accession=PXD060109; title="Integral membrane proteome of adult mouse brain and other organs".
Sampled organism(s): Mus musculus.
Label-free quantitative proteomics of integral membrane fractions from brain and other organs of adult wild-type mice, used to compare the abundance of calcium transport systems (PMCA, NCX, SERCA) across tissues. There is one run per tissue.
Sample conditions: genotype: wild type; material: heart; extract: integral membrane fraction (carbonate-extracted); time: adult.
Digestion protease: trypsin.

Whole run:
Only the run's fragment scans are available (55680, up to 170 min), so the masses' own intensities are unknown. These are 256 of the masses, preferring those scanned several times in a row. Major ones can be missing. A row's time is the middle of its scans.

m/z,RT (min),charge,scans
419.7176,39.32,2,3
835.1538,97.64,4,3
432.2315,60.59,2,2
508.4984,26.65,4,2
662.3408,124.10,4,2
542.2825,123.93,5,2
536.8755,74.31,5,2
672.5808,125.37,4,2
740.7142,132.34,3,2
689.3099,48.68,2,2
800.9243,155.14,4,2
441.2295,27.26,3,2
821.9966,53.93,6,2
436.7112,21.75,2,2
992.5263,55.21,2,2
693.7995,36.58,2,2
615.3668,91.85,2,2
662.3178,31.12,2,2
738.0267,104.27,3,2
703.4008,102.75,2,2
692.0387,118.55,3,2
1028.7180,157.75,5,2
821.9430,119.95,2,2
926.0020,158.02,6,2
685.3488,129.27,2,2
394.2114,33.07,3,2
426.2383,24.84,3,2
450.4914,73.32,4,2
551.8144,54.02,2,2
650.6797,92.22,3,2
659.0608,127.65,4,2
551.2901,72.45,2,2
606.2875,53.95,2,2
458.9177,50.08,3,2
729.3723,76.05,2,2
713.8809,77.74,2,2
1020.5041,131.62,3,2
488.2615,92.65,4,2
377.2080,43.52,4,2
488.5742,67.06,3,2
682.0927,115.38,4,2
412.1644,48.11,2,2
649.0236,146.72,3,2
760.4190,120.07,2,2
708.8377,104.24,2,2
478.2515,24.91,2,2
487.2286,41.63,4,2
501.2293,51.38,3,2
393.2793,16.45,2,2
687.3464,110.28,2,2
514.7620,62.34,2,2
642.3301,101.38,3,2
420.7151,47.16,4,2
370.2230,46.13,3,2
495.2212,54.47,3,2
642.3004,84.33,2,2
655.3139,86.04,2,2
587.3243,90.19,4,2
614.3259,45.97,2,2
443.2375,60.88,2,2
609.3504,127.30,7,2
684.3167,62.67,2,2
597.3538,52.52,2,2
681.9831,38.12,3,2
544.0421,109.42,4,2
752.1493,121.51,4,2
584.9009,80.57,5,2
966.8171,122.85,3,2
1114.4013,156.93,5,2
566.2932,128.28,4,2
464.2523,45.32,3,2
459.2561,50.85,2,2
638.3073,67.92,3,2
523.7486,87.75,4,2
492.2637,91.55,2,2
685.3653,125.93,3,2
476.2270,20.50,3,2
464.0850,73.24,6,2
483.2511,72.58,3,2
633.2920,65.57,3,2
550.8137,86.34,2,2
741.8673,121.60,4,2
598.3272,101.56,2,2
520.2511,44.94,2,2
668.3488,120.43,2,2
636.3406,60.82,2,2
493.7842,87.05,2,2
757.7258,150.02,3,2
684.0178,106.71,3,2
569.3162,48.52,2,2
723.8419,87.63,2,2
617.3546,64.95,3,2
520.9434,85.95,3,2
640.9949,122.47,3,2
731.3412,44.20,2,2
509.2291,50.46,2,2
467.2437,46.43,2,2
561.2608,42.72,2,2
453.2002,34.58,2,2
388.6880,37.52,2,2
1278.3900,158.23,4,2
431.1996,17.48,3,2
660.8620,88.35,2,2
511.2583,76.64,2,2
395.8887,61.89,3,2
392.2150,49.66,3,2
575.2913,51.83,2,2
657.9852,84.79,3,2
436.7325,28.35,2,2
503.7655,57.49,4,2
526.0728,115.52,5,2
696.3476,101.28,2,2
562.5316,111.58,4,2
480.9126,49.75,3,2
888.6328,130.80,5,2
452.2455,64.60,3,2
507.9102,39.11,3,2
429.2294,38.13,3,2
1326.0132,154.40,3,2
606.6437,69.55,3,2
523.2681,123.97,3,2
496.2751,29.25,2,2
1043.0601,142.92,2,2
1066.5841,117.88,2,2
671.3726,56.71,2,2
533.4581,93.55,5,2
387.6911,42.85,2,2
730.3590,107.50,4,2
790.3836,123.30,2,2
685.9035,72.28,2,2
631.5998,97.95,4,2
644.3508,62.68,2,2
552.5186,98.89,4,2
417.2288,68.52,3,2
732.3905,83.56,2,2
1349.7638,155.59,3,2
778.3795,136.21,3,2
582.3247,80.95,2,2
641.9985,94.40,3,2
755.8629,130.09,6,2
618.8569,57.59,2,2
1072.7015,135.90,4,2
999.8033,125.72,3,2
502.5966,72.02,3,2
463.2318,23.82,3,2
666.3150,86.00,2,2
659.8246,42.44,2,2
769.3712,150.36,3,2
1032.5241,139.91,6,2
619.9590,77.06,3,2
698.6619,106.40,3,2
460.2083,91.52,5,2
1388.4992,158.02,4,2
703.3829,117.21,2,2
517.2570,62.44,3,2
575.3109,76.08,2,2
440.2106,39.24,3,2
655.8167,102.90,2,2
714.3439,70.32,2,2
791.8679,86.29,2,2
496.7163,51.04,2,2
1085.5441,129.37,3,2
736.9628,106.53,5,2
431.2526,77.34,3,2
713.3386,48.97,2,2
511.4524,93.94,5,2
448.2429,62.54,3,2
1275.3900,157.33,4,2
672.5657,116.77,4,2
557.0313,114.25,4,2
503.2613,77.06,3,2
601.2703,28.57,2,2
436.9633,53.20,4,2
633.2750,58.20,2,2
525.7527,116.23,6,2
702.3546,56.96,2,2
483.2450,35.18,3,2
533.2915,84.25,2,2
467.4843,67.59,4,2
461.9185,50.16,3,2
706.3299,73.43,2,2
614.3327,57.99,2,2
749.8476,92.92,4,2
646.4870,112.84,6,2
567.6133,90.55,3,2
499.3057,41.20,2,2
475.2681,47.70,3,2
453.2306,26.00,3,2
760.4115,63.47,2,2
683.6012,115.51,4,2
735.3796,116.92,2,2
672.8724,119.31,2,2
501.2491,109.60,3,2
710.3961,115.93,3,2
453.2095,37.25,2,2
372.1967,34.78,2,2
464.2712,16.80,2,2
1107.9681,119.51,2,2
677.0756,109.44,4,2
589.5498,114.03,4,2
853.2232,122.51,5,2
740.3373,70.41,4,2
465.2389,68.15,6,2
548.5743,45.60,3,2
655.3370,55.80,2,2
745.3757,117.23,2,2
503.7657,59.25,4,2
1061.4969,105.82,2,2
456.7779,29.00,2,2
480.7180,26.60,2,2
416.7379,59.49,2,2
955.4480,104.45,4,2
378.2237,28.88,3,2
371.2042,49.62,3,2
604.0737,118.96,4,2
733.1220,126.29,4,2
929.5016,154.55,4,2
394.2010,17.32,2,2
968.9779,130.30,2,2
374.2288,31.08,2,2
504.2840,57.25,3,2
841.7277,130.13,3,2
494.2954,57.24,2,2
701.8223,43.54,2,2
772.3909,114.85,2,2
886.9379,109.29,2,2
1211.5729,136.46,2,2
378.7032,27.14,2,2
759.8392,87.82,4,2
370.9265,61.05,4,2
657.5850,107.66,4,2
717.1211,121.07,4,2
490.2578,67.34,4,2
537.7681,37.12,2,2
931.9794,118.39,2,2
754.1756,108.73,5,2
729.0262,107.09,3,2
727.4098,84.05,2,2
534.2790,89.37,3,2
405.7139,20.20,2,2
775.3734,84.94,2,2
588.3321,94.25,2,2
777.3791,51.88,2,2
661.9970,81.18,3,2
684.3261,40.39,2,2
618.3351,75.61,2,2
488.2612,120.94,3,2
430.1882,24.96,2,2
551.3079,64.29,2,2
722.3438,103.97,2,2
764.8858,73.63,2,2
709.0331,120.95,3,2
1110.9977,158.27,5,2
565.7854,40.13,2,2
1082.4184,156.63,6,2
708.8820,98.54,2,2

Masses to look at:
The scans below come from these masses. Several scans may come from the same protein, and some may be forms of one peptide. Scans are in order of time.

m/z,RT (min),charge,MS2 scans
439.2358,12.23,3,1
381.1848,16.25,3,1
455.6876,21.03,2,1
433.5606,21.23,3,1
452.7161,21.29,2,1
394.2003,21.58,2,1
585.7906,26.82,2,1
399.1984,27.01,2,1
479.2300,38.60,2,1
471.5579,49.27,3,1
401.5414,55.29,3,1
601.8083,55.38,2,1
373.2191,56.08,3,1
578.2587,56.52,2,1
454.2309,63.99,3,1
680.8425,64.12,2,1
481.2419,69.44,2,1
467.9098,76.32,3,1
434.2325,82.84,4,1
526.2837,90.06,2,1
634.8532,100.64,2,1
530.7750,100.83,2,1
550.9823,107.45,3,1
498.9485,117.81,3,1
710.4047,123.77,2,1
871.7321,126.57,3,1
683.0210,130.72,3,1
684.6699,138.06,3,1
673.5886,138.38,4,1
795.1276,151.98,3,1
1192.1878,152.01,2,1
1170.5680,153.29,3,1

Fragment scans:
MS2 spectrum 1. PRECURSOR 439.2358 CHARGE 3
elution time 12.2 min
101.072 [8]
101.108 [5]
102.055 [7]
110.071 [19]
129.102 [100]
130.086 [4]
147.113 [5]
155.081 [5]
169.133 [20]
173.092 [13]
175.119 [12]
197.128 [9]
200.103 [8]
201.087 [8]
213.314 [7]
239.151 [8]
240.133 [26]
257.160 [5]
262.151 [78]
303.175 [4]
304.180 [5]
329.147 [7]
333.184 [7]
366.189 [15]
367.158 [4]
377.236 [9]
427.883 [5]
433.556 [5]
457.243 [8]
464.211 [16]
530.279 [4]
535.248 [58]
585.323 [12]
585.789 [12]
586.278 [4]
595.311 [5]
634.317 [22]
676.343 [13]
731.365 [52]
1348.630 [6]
Best hit: KQAEKPVASDSR
Reliability: confident, 99%
Source protein: Ryanodine receptor 2 (Ryr2, E9Q401)
Assigned peaks:
175.119: y1
262.151: y2
464.211: y4
535.248: y5
634.317: y6
731.365: y7
366.189: y7 2+
530.279: y10 2+
257.160: b2
457.243: b4
585.789: y11-NH3 2+
239.151: b2-H2O
240.133: b2-NH3
333.184: b6-NH3 2+
101.108: a1
433.556: precursor-NH3 3+
169.133: int. PV-CO
173.092: int. AE-CO
197.128: int. PV
200.103: int. QA
201.087: int. AE
329.147: int. QAE
101.072: imm. Q
102.055: imm. E

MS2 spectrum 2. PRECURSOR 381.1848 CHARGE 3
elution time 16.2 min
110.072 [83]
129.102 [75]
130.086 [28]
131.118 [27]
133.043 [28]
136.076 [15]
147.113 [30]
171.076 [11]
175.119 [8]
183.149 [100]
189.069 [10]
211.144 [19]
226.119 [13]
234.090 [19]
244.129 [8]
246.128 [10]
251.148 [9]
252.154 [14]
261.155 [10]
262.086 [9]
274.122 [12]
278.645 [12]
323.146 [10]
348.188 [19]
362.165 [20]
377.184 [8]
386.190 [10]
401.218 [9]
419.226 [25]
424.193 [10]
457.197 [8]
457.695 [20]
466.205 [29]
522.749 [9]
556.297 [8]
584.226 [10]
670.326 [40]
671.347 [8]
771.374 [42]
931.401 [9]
Best hit: PLC[+57.0215]TGGHASNK
Reliability: confident, 99%
Source protein: Ryanodine receptor 2 (Ryr2, E9Q401)
Assigned peaks:
147.113: y1
261.155: y2
348.188: y3
419.226: y4
278.645: y5 2+
670.326: y7
771.374: y8
386.190: y8 2+
931.401: y9
466.205: y9 2+
522.749: y10 2+
211.144: b2
362.165: b7 2+
129.102: y1-H2O
130.086: y1-NH3
244.129: y2-NH3
401.218: y4-H2O
377.184: y8-H2O 2+
457.197: y9-H2O 2+
457.695: y9-NH3 2+
183.149: a2
234.090: int. C[+57.0215]T-CO
246.128: int. LC[+57.0215]-CO
262.086: int. C[+57.0215]T
274.122: int. LC[+57.0215]
323.146: int. GGHA
110.072: imm. H
133.043: imm. C(cam)

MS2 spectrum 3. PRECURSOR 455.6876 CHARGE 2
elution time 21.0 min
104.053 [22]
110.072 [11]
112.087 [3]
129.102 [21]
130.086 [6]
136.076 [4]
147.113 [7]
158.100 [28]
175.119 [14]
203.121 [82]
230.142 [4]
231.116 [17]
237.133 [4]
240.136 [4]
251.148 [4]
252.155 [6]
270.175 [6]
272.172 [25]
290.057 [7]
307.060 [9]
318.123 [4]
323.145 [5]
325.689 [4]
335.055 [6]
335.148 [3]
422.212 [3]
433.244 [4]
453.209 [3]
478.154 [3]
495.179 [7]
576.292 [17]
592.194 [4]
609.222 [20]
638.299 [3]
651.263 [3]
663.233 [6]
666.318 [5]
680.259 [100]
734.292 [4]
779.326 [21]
Best hit: MVANC[+57.0215]C[+57.0215]R
Reliability: confident, 99%
Source protein: Ryanodine receptor 2 (Ryr2, E9Q401)
Assigned peaks:
175.119: y1
335.148: y2
495.179: y3
609.222: y4
680.259: y5
779.326: y6
231.116: b2
318.123: y2-NH3
478.154: y3-NH3
592.194: y4-NH3
663.233: y5-NH3
203.121: a2
104.053: imm. M
112.087: imm. R-NH3

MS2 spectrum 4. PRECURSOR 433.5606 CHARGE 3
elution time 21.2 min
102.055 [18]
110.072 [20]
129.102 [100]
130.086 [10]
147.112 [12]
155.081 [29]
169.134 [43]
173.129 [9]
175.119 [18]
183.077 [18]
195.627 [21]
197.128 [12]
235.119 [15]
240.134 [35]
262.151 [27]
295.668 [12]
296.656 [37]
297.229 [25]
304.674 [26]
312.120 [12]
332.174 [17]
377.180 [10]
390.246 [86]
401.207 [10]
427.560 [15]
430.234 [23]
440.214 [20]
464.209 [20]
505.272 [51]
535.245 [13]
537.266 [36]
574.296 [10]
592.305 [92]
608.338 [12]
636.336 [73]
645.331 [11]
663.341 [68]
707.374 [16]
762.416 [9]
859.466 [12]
Best hit: [-17.0265]-QAEKPVASDSRK
Reliability: confident, 99%
Source protein: Ryanodine receptor 2 (Ryr2, E9Q401)
Assigned peaks:
147.112: y1
390.246: y3
195.627: y3 2+
505.272: y4
592.305: y5
296.656: y5 2+
663.341: y6
332.174: y6 2+
762.416: y7
859.466: y8
430.234: y8 2+
183.077: b2
312.120: b3
440.214: b4
537.266: b5
636.336: b6
707.374: b7
129.102: y1-H2O
130.086: y1-NH3
574.296: y5-H2O
645.331: y6-H2O
155.081: a2
608.338: a6
427.560: precursor-H2O 3+
169.134: int. PV-CO
197.128: int. PV
102.055: imm. E

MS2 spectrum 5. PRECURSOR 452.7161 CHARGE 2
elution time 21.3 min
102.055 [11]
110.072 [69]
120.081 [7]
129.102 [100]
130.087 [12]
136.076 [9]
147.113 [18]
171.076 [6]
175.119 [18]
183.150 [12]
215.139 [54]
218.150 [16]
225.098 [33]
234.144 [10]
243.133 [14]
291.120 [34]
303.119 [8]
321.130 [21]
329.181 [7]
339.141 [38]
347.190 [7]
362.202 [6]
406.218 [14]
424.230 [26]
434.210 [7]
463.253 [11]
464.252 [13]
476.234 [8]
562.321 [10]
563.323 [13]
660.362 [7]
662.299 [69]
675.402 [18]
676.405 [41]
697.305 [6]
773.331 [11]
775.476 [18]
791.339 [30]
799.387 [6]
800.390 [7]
Best hit: LEGEEEAK
Reliability: confident, 99%
Source protein: Ryanodine receptor 2 (Ryr2, E9Q401)
Assigned peaks:
147.113: y1
218.150: y2
347.190: y3
476.234: y4
662.299: y6
791.339: y7
243.133: b2
129.102: y1-H2O
130.087: y1-NH3
329.181: y3-H2O
773.331: y7-H2O
215.139: a2
102.055: imm. E
Probable co-eluting peptide: KVIVTGASK (2+, m/z 451.79): y2 234.144, y4 362.202, y5 463.253, y6 562.321, y7 675.402

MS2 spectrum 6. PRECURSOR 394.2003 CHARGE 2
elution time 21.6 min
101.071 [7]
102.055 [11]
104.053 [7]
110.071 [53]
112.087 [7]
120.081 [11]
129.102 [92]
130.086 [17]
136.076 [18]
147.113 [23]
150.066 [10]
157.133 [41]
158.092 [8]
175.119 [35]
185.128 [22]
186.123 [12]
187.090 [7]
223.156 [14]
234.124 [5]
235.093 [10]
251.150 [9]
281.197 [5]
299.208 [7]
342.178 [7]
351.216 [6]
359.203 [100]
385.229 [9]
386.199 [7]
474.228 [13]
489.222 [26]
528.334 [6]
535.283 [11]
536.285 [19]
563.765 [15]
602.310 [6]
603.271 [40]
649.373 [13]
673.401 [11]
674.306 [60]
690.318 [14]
Best hit: IAEDPSR
Reliability: confident, 99%
Source protein: Ryanodine receptor 2 (Ryr2, E9Q401)
Assigned peaks:
175.119: y1
359.203: y3
474.228: y4
603.271: y5
674.306: y6
185.128: b2
158.092: y1-NH3
342.178: y3-NH3
157.133: a2
102.055: imm. E
112.087: imm. R-NH3

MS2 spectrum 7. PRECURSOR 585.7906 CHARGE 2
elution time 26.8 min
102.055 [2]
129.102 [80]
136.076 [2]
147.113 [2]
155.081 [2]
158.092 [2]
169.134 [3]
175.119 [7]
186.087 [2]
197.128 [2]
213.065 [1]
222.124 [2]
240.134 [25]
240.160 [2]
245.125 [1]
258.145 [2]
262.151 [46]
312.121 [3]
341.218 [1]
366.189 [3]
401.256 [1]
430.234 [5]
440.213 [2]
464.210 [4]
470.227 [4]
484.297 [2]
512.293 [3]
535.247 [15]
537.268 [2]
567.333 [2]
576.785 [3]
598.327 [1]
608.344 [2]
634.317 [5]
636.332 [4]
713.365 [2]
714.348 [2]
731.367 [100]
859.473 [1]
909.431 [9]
Relative to scan 4, the neutral mass is about 128.09 Da lighter. The peaks in common include that scan's b3, b4, b5 and b6. Moved by the same mass: that scan's y3 to 262.151 (y2 here), y5 to 464.210 (y4 here), y6 to 535.247 (y5 here), y7 to 634.317 (y6 here), y8 to 731.367 (y7 here).
Best hit: [-17.0265]-QAEKPVASDSR
Reliability: confident, 99%
Source protein: Ryanodine receptor 2 (Ryr2, E9Q401)
Assigned peaks:
175.119: y1
262.151: y2
464.210: y4
535.247: y5
634.317: y6
731.367: y7
366.189: y7 2+
859.473: y8
430.234: y8 2+
312.121: b3
440.213: b4
537.268: b5
636.332: b6
909.431: b9
158.092: y1-NH3
245.125: y2-NH3
713.365: y7-H2O
714.348: y7-NH3
155.081: a2
608.344: a6
576.785: precursor-H2O 2+
169.134: int. PV-CO
197.128: int. PV
240.134: int. EK-H2O
258.145: int. EK
470.227: int. PVASD
102.055: imm. E

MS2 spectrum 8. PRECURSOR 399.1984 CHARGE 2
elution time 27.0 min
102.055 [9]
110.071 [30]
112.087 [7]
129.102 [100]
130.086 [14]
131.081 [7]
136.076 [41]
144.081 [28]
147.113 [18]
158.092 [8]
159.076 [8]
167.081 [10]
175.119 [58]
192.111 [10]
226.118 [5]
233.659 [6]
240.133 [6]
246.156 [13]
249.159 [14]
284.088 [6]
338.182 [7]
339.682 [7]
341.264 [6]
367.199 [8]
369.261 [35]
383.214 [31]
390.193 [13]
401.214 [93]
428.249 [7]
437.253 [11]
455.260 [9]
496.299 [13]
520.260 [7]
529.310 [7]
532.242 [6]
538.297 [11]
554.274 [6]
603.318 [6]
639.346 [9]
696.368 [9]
Best hit: EGS[+27.9949]LHAR
Reliability: likely, 65%
Could also be: [+27.9949]-EGSLHAR, unlikely, 20%
The peaks do not settle the modification site.
Source protein: Ryanodine receptor 2 (Ryr2, E9Q401)
Assigned peaks, taking the likeliest candidate:
175.119: y1
246.156: y2
383.214: y3
496.299: y4
158.092: y1-NH3
284.088: b3-H2O
102.055: a1
159.076: a2
390.193: precursor-H2O 2+
110.071: imm. H
112.087: imm. R-NH3

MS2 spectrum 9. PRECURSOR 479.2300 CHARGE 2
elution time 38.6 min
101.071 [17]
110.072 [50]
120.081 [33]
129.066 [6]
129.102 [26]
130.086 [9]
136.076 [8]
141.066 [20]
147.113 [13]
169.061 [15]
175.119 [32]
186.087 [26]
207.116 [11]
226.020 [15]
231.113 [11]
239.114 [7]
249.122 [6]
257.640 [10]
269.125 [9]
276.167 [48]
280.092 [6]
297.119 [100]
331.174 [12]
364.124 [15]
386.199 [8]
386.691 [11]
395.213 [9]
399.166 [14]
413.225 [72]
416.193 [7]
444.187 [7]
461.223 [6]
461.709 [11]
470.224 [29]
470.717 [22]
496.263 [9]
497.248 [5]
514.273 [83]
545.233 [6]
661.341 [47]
Best hit: [-17.0265]-QGQFTHTR
Reliability: confident, 99%
Source protein: Ryanodine receptor 2 (Ryr2, E9Q401)
Assigned peaks:
175.119: y1
276.167: y2
413.225: y3
514.273: y4
257.640: y4 2+
661.341: y5
331.174: y5 2+
169.061: b2
297.119: b3
444.187: b4
545.233: b5
395.213: y3-H2O
496.263: y4-H2O
497.248: y4-NH3
386.199: y6-H2O 2+
386.691: y6-NH3 2+
280.092: b3-NH3
141.066: a2
269.125: a3
416.193: a4
470.224: precursor-H2O 2+
470.717: precursor-NH3 2+
186.087: int. GQ
231.113: int. FT-H2O
239.114: int. TH
249.122: int. FT
101.071: imm. Q
110.072: imm. H
120.081: imm. F

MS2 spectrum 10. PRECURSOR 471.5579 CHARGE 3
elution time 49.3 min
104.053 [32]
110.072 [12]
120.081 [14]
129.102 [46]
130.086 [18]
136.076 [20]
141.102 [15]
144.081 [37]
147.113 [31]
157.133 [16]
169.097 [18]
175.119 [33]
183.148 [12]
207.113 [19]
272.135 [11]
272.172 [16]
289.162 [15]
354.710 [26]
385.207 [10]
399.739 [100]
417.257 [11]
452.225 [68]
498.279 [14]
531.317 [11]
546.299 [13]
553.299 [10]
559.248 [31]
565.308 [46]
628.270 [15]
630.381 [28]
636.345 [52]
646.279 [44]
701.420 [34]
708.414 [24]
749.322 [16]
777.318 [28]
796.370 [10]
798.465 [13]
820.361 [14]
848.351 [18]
Best hit: TREGDSMALYNR
Reliability: confident, 99%
Source protein: Ryanodine receptor 2 (Ryr2, E9Q401)
Assigned peaks:
175.119: y1
289.162: y2
452.225: y3
565.308: y4
636.345: y5
559.248: b5
646.279: b6
777.318: b7
848.351: b8
272.135: y2-NH3
628.270: b6-H2O
749.322: a7
820.361: a8
104.053: imm. M
136.076: imm. Y

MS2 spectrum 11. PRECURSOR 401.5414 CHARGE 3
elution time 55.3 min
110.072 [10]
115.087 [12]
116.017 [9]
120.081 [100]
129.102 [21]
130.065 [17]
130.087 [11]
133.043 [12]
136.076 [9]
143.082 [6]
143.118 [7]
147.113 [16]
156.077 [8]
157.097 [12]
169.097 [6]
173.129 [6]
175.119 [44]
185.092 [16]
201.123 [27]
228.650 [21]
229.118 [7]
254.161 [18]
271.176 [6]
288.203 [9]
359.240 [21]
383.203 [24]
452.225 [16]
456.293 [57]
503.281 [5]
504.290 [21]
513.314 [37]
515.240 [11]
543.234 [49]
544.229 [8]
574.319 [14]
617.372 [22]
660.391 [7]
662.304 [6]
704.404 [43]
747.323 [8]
Best hit: RPEC[+57.0215]FGPALR
Reliability: confident, 99%
Source protein: Ryanodine receptor 2 (Ryr2, E9Q401) (or a close relative)
Assigned peaks:
175.119: y1
288.203: y2
359.240: y3
456.293: y4
228.650: y4 2+
513.314: y5
254.161: b2
383.203: b3
543.234: b4
747.323: b6
271.176: y2-NH3
515.240: y9-NH3 2+
169.097: int. PA
120.081: imm. F
133.043: imm. C(cam)

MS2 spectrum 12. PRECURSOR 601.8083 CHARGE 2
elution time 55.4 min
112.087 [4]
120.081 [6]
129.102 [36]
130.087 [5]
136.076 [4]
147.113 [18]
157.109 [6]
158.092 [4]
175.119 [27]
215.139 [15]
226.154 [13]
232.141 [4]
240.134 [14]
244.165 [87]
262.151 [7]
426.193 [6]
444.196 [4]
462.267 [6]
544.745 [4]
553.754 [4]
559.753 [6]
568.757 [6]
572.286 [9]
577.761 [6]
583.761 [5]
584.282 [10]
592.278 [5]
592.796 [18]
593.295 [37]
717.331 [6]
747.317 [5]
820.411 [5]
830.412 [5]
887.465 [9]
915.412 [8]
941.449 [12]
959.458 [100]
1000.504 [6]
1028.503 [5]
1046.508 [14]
Best hit: RPEC[+57.0215]FGPALR
Reliability: confident, 99%
Source protein: Ryanodine receptor 2 (Ryr2, E9Q401) (or a close relative)
Assigned peaks:
175.119: y1
820.411: y7
1046.508: y9
747.317: b6
915.412: b8
1028.503: b9
157.109: y1-H2O
158.092: y1-NH3
1000.504: a9
592.796: precursor-H2O 2+
593.295: precursor-NH3 2+
112.087: imm. R-NH3
120.081: imm. F

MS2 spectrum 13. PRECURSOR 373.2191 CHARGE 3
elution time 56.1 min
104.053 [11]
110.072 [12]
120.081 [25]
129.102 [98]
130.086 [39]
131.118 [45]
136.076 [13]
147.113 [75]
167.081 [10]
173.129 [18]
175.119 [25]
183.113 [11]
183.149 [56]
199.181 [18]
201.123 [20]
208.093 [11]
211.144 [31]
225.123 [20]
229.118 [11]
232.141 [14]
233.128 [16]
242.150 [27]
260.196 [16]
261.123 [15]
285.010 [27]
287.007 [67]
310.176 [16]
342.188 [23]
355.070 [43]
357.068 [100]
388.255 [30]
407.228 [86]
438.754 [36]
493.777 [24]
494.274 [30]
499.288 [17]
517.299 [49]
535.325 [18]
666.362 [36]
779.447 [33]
Best hit: IQPLMKPYK
Reliability: confident, 99%
Source protein: Ryanodine receptor 2 (Ryr2, E9Q401)
Assigned peaks:
147.113: y1
310.176: y2
407.228: y3
535.325: y4
666.362: y5
779.447: y6
438.754: y7 2+
242.150: b2
129.102: y1-H2O
130.086: y1-NH3
494.274: y8-NH3 2+
225.123: b2-NH3
104.053: imm. M
136.076: imm. Y

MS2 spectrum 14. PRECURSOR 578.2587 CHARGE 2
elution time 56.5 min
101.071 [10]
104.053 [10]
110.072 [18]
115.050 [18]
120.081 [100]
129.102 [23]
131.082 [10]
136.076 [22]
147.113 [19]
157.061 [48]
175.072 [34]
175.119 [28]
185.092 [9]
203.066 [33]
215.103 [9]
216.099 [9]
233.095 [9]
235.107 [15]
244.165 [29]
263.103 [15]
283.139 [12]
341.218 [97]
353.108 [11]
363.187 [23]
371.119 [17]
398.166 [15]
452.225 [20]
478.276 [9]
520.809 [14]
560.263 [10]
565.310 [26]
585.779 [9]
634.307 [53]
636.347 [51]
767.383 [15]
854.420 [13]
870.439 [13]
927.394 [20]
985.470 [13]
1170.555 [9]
Against scan 10, this peptide measures about 257.15 Da lighter. Shared peaks include scan 10's y1, y3, y4 and y5.
Best hit: EGDSMALYNR
Reliability: confident, 99%
Source protein: Ryanodine receptor 2 (Ryr2, E9Q401)
Assigned peaks:
175.119: y1
452.225: y3
565.310: y4
636.347: y5
767.383: y6
854.420: y7
371.119: b4-H2O
104.053: imm. M
136.076: imm. Y

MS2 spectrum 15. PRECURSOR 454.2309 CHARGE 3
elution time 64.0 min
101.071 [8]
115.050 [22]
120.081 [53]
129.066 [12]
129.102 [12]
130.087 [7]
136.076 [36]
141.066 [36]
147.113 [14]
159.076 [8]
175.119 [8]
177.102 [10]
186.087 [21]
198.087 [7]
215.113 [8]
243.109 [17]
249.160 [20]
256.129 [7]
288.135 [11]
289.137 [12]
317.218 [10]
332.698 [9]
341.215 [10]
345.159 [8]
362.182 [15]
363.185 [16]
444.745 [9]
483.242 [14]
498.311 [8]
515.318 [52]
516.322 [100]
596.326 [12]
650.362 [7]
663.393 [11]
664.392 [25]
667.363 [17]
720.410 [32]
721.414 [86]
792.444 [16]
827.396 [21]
Best hit: LYSAVC[+57.0215]ALGNHR
Reliability: probable, 90%
Source protein: Ryanodine receptor 2 (Ryr2, E9Q401)
Assigned peaks:
175.119: y1
483.242: y4
596.326: y5
667.363: y6
827.396: y7
362.182: y10 3+
249.160: a2
136.076: imm. Y
Probable co-eluting peptide: GGAGFPTGLK (2+, m/z 452.75): b2 115.050, y1 147.113, b3 186.087, b4 243.109, y3 317.218, y5 515.318

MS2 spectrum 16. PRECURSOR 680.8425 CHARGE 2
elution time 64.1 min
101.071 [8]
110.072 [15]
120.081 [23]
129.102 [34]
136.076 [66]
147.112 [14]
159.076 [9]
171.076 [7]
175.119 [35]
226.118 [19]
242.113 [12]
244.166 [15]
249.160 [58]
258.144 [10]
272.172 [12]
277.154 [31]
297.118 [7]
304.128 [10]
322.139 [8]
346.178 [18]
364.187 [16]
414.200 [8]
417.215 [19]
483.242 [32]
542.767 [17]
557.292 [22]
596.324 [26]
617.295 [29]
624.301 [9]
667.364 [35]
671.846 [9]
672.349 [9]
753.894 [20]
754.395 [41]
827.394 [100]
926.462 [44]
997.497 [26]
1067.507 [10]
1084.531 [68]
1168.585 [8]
The same neutral mass as scan 15, at another charge and at about the same time. Shared peaks include that scan's y1, y4, y5, y6 and y7.
Best hit: LYSAVC[+57.0215]ALGNHR
Reliability: confident, 99%
Source protein: Ryanodine receptor 2 (Ryr2, E9Q401)
Assigned peaks:
175.119: y1
483.242: y4
596.324: y5
667.364: y6
827.394: y7
414.200: y7 2+
926.462: y8
997.497: y9
1084.531: y10
542.767: y10 2+
624.301: y11 2+
277.154: b2
364.187: b3
1067.507: y10-NH3
346.178: b3-H2O
417.215: b4-H2O
249.160: a2
159.076: int. SA
258.144: int. SAV
304.128: int. YSA-H2O
322.139: int. YSA
110.072: imm. H
136.076: imm. Y

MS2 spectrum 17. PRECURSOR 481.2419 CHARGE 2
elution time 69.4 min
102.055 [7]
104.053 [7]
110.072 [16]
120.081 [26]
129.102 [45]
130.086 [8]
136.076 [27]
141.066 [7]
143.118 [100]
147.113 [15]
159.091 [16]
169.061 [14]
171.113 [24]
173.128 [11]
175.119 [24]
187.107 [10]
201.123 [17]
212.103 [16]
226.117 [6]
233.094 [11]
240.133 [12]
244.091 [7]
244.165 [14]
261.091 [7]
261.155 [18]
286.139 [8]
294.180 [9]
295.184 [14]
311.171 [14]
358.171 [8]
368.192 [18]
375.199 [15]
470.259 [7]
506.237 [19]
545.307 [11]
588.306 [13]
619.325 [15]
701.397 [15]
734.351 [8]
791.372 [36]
Best hit: GLGDIMNNK
Reliability: confident, 99%
Source protein: Ryanodine receptor 2 (Ryr2, E9Q401) (or a close relative)
Assigned peaks:
147.113: y1
261.155: y2
375.199: y3
506.237: y4
619.325: y5
734.351: y6
791.372: y7
171.113: b2
129.102: y1-H2O
130.086: y1-NH3
358.171: y3-NH3
143.118: a2
286.139: int. LGD
104.053: imm. M

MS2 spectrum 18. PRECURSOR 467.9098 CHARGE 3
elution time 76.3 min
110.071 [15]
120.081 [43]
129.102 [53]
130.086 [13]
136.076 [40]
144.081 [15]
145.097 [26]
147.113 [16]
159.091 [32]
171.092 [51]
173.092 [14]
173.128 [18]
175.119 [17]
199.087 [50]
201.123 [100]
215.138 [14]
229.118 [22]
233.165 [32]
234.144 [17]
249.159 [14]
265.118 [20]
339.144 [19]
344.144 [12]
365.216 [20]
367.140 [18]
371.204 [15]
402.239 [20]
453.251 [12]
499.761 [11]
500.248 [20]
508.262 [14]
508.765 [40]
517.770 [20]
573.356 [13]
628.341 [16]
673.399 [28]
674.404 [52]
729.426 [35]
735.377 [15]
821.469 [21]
Best hit: DLDLDTPSIEKR
Reliability: probable, 90%
Source protein: Ryanodine receptor 2 (Ryr2, E9Q401)
Assigned peaks:
175.119: y1
729.426: y6
365.216: y6 2+
229.118: b2
344.144: b3
201.123: a2

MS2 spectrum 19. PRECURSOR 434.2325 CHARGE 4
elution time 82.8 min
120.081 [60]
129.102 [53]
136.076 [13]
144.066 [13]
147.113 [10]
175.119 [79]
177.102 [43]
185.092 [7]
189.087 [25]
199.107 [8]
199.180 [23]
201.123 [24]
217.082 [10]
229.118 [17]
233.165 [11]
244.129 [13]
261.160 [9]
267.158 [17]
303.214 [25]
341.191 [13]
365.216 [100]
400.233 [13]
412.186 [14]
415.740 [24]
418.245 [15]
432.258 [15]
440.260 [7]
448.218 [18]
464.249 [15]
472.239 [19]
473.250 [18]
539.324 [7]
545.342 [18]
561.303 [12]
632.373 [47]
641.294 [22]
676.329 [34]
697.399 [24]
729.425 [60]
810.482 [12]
Relative to scan 18, this peptide measures about 332.19 Da heavier. Shared peaks include scan 18's y1, y6 and y6 2+. Moved by the same mass: that scan's b2 to 561.303 (b5 here), b3 to 676.329 (b6 here).
Best hit: GFKDLDLDTPSIEKR
Reliability: confident, 99%
Source protein: Ryanodine receptor 2 (Ryr2, E9Q401)
Assigned peaks:
175.119: y1
303.214: y2
432.258: y3
545.342: y4
632.373: y5
729.425: y6
365.216: y6 2+
415.740: y7 2+
473.250: y8 2+
448.218: b4
561.303: b5
676.329: b6
464.249: y8-H2O 2+
177.102: a2
185.092: int. PS
189.087: int. DT-CO
199.107: int. TP
201.123: int. SI
217.082: int. DT
229.118: int. DL
244.129: int. KD
472.239: int. KDLD
120.081: imm. F

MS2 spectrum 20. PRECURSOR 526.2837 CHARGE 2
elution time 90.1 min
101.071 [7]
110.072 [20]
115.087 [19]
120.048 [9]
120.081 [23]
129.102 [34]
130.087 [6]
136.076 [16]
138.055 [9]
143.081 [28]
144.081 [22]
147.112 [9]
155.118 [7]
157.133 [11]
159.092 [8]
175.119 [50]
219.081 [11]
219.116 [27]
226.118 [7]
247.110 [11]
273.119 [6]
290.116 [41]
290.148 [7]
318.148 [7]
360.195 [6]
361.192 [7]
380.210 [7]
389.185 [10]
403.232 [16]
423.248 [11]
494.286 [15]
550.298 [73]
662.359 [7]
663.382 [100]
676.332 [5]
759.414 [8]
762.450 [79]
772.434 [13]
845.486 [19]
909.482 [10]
Best hit: AAM[+15.9949]VLFLDR
Reliability: confident, 99%
Source protein: Ryanodine receptor 2 (Ryr2, E9Q401)
Assigned peaks:
175.119: y1
290.148: y2
403.232: y3
550.298: y4
663.382: y5
762.450: y6
909.482: y7
143.081: b2
290.116: b3
389.185: b4
273.119: y2-NH3
845.486: y7-CH4SO
226.118: b3-CH4SO
115.087: a2
361.192: a4
494.286: precursor-CH4SO 2+
219.081: int. AM[+15.9949]
219.116: int. M[+15.9949]V-CO
247.110: int. M[+15.9949]V
318.148: int. AM[+15.9949]V
360.195: int. M[+15.9949]VL
120.081: imm. F

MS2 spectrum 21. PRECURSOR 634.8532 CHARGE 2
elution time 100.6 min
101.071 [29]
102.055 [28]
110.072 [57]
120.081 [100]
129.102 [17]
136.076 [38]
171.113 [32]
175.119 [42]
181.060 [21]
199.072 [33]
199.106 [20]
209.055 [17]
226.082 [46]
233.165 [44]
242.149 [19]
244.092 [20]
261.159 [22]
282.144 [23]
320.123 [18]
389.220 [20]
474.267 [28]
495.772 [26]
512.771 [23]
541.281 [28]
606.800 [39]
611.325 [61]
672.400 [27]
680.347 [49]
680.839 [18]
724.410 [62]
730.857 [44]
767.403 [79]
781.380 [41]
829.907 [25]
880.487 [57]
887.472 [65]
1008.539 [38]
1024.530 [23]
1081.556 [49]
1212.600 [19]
Best hit: FLQISGYVVSR
Reliability: probable, 90%
Source protein: Ryanodine receptor 2 (Ryr2, E9Q401)
Assigned peaks:
175.119: y1
767.403: y7
880.487: y8
1008.539: y9
261.159: b2
389.220: b3
495.772: y9-H2O 2+
233.165: a2
101.071: imm. Q
120.081: imm. F
136.076: imm. Y
Probable co-eluting peptide: ENPTTFMGHYLHEVAR (3+, m/z 634.64): b2 244.092, y4 474.267, y5 611.325, y6 724.410, y7 887.472, y8 1024.530, y9 1081.556, y10 1212.600

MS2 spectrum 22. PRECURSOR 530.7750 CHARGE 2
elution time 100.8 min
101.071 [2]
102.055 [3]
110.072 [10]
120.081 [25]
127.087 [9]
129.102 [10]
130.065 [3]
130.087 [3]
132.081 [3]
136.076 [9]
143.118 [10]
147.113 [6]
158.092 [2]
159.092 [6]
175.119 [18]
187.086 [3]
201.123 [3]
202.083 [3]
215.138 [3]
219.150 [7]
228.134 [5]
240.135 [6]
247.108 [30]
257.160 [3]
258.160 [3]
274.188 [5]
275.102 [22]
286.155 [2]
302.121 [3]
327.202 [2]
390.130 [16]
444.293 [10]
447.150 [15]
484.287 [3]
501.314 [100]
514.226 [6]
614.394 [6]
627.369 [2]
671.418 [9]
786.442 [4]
Best hit: [-17.0265]-QYDGIGGLVR
Reliability: confident, 99%
Source protein: Ryanodine receptor 2 (Ryr2, E9Q401)
Assigned peaks:
175.119: y1
274.188: y2
444.293: y4
501.314: y5
614.394: y6
671.418: y7
786.442: y8
275.102: b2
390.130: b3
447.150: b4
158.092: y1-NH3
257.160: y2-NH3
484.287: y5-NH3
247.108: a2
228.134: int. GIG
327.202: int. GGLV
101.071: imm. Q
136.076: imm. Y

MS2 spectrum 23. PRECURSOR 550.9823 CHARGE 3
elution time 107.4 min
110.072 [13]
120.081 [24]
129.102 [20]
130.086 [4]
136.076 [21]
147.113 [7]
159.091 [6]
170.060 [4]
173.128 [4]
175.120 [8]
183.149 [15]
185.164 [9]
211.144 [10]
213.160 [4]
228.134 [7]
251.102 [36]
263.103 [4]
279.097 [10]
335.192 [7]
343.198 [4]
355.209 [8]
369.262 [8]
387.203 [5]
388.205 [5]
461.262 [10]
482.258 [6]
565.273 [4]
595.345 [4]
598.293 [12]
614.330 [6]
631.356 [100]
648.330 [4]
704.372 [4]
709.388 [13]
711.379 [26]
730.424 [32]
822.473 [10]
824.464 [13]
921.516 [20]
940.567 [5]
Best hit: RLVFDVPLLNEHAK
Reliability: confident, 99%
Source protein: Ryanodine receptor 2 (Ryr2, E9Q401)
Assigned peaks:
147.113: y1
355.209: y3
598.293: y5
711.379: y6
824.464: y7
921.516: y8
461.262: y8 2+
369.262: b3
631.356: b5
730.424: b6
940.567: b8
129.102: y1-H2O
130.086: y1-NH3
614.330: b5-NH3
183.149: int. PL-CO
185.164: int. LV-CO
211.144: int. PL
213.160: int. LV
228.134: int. LN
263.103: int. FD
704.372: int. PLLNEH
110.072: imm. H
120.081: imm. F

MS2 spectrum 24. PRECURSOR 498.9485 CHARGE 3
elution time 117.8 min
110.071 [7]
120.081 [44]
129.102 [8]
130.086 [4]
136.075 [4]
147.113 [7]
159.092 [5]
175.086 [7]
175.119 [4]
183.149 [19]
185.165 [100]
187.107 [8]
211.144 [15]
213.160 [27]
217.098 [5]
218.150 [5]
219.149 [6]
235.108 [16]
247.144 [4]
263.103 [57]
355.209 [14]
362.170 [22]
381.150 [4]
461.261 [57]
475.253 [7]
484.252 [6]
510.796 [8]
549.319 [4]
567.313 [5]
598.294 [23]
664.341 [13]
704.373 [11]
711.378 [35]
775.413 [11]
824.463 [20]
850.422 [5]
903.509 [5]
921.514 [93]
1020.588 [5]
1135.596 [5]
Against scan 23, the neutral mass is about 156.10 Da lighter. The peaks in common include scan 23's y1, y3, y5, y6, y7, y8 and y8 2+. Shifted by that mass: that scan's b3 to 213.160 (b2 here), b5 to 475.253 (b4 here).
Best hit: LVFDVPLLNEHAK
Reliability: confident, 99%
Source protein: Ryanodine receptor 2 (Ryr2, E9Q401)
Assigned peaks:
147.113: y1
218.150: y2
355.209: y3
484.252: y4
598.294: y5
711.378: y6
824.463: y7
921.514: y8
461.261: y8 2+
1020.588: y9
510.796: y9 2+
213.160: b2
475.253: b4
129.102: y1-H2O
130.086: y1-NH3
903.509: y8-H2O
185.165: a2
183.149: int. PL-CO
211.144: int. PL
219.149: int. VF-CO
235.108: int. FD-CO
247.144: int. VF
263.103: int. FD
362.170: int. VFD
381.150: int. NEH
567.313: int. PLLNE
704.373: int. PLLNEH
110.071: imm. H
120.081: imm. F

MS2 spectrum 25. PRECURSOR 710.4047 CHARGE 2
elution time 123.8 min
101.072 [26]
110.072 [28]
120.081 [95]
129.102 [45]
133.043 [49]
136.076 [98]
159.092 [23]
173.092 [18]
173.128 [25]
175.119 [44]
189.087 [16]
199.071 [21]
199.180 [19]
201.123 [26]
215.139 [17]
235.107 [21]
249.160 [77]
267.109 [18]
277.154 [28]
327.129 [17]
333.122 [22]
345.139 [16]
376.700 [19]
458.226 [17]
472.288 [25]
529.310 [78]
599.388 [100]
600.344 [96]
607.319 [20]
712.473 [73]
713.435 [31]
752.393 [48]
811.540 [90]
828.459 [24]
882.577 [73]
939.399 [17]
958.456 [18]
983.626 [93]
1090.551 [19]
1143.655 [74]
Best hit: YLC[+57.0215]TAVLPLLTR
Reliability: confident, 99%
Source protein: Ryanodine receptor 2 (Ryr2, E9Q401)
Assigned peaks:
175.119: y1
599.388: y5
712.473: y6
811.540: y7
882.577: y8
983.626: y9
1143.655: y10
277.154: b2
249.160: a2
173.092: int. TA
215.139: int. LT
333.122: int. C[+57.0215]TA
133.043: imm. C(cam)
136.076: imm. Y
Probable co-eluting peptide: EHINLGC[+57.0215]DVDFDIAGPSIR (3+, m/z 710.01): b2 267.109, y4 472.288, y5 529.310, y6 600.344, b5 607.319, y7 713.435, y8 828.459, b8 939.399, y10 1090.551

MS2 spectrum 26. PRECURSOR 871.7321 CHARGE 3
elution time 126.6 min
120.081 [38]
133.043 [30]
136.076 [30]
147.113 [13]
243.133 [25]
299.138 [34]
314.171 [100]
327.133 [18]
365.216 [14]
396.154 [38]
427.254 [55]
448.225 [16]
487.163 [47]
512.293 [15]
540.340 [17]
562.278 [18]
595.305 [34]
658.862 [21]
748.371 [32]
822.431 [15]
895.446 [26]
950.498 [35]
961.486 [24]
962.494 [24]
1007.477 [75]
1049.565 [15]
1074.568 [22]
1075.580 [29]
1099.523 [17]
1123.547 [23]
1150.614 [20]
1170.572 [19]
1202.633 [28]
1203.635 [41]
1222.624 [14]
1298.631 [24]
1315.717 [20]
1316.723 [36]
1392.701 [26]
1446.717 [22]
Best hit: YYC[+57.0215]LPGGWGNFGAASEEELHLSR
Reliability: probable, 90%
Source protein: Ryanodine receptor 2 (Ryr2, E9Q401)
Assigned peaks:
512.293: y4
1170.572: y10
1298.631: y12
1007.477: y19 2+
327.133: b2
487.163: b3
299.138: a2
120.081: imm. F
133.043: imm. C(cam)
136.076: imm. Y
Probable co-eluting peptide: LHGGTPANFLDVGGGATVQQVTEAFK (3+, m/z 872.11): y1 147.113, y3 365.216, y5 595.305, b8 748.371, y7 822.431, b9 895.446, y8 950.498, y9 1049.565, b11 1123.547, y10 1150.614, b12 1222.624, y14 1392.701

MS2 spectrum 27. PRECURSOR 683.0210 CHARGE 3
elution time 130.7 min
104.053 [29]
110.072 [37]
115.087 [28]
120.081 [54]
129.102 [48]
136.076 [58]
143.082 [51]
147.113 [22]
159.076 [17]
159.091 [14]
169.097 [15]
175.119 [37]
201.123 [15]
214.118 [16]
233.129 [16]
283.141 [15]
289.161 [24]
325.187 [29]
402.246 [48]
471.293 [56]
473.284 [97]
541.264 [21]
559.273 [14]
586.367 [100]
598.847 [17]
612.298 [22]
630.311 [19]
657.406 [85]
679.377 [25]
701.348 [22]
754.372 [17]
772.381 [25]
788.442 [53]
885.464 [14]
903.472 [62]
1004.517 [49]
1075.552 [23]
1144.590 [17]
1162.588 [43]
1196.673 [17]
Best hit: AAASLDTAALSATDMALALNR
Reliability: confident, 99%
Source protein: Ryanodine receptor 2 (Ryr2, E9Q401)
Assigned peaks:
175.119: y1
289.161: y2
402.246: y3
473.284: y4
586.367: y5
657.406: y6
788.442: y7
903.472: y8
1004.517: y9
1075.552: y10
1162.588: y11
143.082: b2
214.118: b3
630.311: b7
701.348: b8
772.381: b9
885.464: b10
1144.590: b13
283.141: b4-H2O
612.298: b7-H2O
754.372: b9-H2O
115.087: a2
159.076: int. AS
201.123: int. SL
104.053: imm. M

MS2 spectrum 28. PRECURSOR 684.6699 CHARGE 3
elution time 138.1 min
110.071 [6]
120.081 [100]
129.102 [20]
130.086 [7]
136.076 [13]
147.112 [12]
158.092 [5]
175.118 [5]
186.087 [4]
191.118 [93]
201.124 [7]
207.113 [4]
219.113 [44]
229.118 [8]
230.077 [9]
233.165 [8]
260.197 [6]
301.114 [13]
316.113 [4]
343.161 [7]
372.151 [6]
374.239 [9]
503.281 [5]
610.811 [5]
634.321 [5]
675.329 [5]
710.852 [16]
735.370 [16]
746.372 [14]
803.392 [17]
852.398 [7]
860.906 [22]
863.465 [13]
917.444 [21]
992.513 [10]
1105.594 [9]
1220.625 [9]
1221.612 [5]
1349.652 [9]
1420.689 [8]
Best hit: AFLDNAAEDLEKTMENLK
Reliability: confident, 99%
Source protein: Ryanodine receptor 2 (Ryr2, E9Q401)
Assigned peaks:
147.112: y1
260.197: y2
374.239: y3
503.281: y4
634.321: y5
735.370: y6
863.465: y7
992.513: y8
1105.594: y9
1220.625: y10
610.811: y10 2+
1349.652: y11
675.329: y11 2+
1420.689: y12
710.852: y12 2+
746.372: y13 2+
803.392: y14 2+
860.906: y15 2+
917.444: y16 2+
219.113: b2
129.102: y1-H2O
130.086: y1-NH3
852.398: y15-NH3 2+
191.118: a2
158.092: int. NA-CO
186.087: int. NA
201.124: int. LD-CO
229.118: int. LD
230.077: int. DN
301.114: int. DNA
316.113: int. AED
343.161: int. LDN
372.151: int. DNAA
120.081: imm. F

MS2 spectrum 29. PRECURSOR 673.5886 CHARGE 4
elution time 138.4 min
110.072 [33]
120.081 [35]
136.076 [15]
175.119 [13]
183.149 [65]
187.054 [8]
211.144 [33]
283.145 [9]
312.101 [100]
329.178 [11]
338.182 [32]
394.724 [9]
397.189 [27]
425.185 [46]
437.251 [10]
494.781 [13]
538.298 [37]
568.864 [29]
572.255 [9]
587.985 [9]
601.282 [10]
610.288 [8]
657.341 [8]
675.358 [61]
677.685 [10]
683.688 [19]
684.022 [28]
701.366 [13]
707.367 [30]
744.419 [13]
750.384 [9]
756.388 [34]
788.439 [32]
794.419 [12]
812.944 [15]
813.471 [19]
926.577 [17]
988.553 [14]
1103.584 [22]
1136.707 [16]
Best hit: C[+39.9949]APLFAGTEHHASLIDSLLHTVYR
Reliability: likely, 70%
Source protein: Ryanodine receptor 2 (Ryr2, E9Q401), if the peptide is right
Assigned peaks:
175.119: y1
338.182: y2
437.251: y3
538.298: y4
675.358: y5
788.439: y6
394.724: y6 2+
988.553: y8
494.781: y8 2+
1103.584: y9
744.419: y13 2+
812.944: y14 2+
587.985: y15 3+
683.688: y18 3+
707.367: y19 3+
756.388: y20 3+
312.101: b3
425.185: b4
572.255: b5
657.341: y5-H2O
329.178: y5-H2O 2+
187.054: a2
397.189: a4
183.149: int. PL-CO
211.144: int. PL
110.072: imm. H
120.081: imm. F
136.076: imm. Y
684.022: y18 3+ 13C

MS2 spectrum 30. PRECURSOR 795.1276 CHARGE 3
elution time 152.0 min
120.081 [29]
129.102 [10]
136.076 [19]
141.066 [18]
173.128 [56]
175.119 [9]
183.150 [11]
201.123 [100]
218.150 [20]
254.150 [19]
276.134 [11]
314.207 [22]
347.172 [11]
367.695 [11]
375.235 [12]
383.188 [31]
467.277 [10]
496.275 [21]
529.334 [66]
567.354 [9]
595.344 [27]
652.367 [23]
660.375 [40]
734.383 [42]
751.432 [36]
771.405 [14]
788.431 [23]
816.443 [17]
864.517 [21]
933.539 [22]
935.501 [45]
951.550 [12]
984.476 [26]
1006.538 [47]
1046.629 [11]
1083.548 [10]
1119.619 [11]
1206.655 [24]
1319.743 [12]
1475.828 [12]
Best hit: SLIPLGDLVGVISIAFQMPTIAK
Reliability: confident, 99%
Source protein: Ryanodine receptor 2 (Ryr2, E9Q401)
Assigned peaks:
218.150: y2
529.334: y5
660.375: y6
788.431: y7
935.501: y8
1006.538: y9
1119.619: y10
1206.655: y11
1319.743: y12
1475.828: y14
201.123: b2
314.207: b3
129.102: y1-H2O
771.405: y7-NH3
1046.629: b11-H2O
173.128: a2
276.134: int. FQ
347.172: int. AFQ
496.275: int. PLGDL
595.344: int. PLGDLV
120.081: imm. F

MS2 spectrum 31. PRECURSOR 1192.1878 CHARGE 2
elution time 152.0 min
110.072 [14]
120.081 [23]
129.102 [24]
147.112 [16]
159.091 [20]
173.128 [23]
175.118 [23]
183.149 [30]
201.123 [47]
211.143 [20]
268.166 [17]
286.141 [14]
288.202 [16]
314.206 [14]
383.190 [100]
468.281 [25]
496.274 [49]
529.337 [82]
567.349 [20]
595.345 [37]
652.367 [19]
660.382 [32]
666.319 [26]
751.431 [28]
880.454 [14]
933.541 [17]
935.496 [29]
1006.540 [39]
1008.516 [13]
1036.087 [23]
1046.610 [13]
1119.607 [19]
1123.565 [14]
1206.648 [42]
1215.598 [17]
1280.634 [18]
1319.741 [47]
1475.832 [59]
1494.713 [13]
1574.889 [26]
Same neutral mass as scan 30, at another charge and at about the same time. Shared peaks include that scan's y5, y6, y8, y9, y10, y11, y12 and y14.
Best hit: SLIPLGDLVGVISIAFQMPTIAK
Reliability: confident, 99%
Source protein: Ryanodine receptor 2 (Ryr2, E9Q401)
Assigned peaks:
147.112: y1
529.337: y5
660.382: y6
935.496: y8
1006.540: y9
1119.607: y10
1206.648: y11
1319.741: y12
1475.832: y14
1574.889: y15
201.123: b2
314.206: b3
129.102: y1-H2O
1046.610: b11-H2O
173.128: a2
183.149: int. IP-CO
211.143: int. IP
268.166: int. PLG
286.141: int. LGD
383.190: int. PLGD
496.274: int. PLGDL
595.345: int. PLGDLV
120.081: imm. F

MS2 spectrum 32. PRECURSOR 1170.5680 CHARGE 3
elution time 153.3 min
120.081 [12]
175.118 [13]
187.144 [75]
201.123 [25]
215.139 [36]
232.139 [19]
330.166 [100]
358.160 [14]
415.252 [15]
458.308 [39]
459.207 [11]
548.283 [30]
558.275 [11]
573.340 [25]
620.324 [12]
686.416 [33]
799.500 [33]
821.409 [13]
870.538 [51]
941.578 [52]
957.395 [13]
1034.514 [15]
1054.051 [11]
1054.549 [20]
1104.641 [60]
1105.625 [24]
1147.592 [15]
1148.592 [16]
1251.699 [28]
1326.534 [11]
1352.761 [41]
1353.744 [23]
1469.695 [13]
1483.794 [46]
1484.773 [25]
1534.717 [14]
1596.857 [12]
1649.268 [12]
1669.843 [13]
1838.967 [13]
Best hit: TLDIEEEEDDTIHMGNAIMTFYAALIDLLGR
Reliability: confident, 99%
Source protein: Ryanodine receptor 2 (Ryr2, E9Q401)
Assigned peaks:
175.118: y1
232.139: y2
458.308: y4
573.340: y5
686.416: y6
799.500: y7
870.538: y8
941.578: y9
1104.641: y10
1251.699: y11
1352.761: y12
1483.794: y13
1596.857: y14
1838.967: y17
1054.051: y19 2+
1469.695: y26 2+
215.139: b2
330.166: b3
957.395: b17 2+
187.144: a2
358.160: int. DIE
120.081: imm. F
1054.549: y19 2+ 13C

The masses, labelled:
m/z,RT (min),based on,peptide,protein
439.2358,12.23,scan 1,KQAEKPVASDSR,Ryr2
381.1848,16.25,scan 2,PLC[+57.0215]TGGHASNK,Ryr2
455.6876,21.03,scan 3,MVANC[+57.0215]C[+57.0215]R,Ryr2
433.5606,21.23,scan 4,[-17.0265]-QAEKPVASDSRK,Ryr2
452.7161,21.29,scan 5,LEGEEEAK,Ryr2
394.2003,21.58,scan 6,IAEDPSR,Ryr2
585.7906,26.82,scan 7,[-17.0265]-QAEKPVASDSR,Ryr2
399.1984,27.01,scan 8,EGS[+27.9949]LHAR (site uncertain),Ryr2
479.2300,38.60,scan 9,[-17.0265]-QGQFTHTR,Ryr2
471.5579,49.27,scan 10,TREGDSMALYNR,Ryr2
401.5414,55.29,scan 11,RPEC[+57.0215]FGPALR,Ryr2 (or a close relative)
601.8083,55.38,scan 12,RPEC[+57.0215]FGPALR,Ryr2 (or a close relative)
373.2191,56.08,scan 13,IQPLMKPYK,Ryr2
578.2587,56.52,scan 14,EGDSMALYNR,Ryr2
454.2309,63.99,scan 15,LYSAVC[+57.0215]ALGNHR,Ryr2
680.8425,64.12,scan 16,LYSAVC[+57.0215]ALGNHR,Ryr2
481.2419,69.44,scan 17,GLGDIMNNK,Ryr2 (or a close relative)
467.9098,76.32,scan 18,DLDLDTPSIEKR,Ryr2
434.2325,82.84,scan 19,GFKDLDLDTPSIEKR,Ryr2
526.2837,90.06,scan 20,AAM[+15.9949]VLFLDR,Ryr2
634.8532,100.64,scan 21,FLQISGYVVSR,Ryr2
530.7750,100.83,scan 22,[-17.0265]-QYDGIGGLVR,Ryr2
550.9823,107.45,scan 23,RLVFDVPLLNEHAK,Ryr2
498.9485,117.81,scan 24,LVFDVPLLNEHAK,Ryr2
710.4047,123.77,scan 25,YLC[+57.0215]TAVLPLLTR,Ryr2
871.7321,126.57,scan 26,YYC[+57.0215]LPGGWGNFGAASEEELHLSR,Ryr2
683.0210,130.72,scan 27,AAASLDTAALSATDMALALNR,Ryr2
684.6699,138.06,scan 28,AFLDNAAEDLEKTMENLK,Ryr2
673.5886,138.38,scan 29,C[+39.9949]APLFAGTEHHASLIDSLLHTVYR (uncertain),"Ryr2, if the peptide is right"
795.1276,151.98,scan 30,SLIPLGDLVGVISIAFQMPTIAK,Ryr2
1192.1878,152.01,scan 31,SLIPLGDLVGVISIAFQMPTIAK,Ryr2
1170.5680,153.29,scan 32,TLDIEEEEDDTIHMGNAIMTFYAALIDLLGR,Ryr2

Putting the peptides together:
- Scans 1, 2, 3, 4, 5, 6, 7, 8, 9, 10, 11, 12, 13, 14, 15, 16, 17, 18, 19, 20, 21, 22, 23, 24, 25, 26, 27, 28, 30, 31 and 32: 28 peptides of Ryanodine receptor 2 (Ryr2, E9Q401). These scans cover residues 1661-1672, 1802-1808, 1876-1883, 2041-2053, 2090-2099, 2144-2152, 2191-2197, 2326-2335, 2352-2358, 2370-2400, 2424-2446, 2465-2473, 2497-2529, 2590-2603, 2619-2641, 2752-2760, 2791-2802, 2894-2919, 2988-2998 and 3058-3083 of its 4966 residues. 2 of the peptides could also come from a close relative. Scan 29 may belong here too.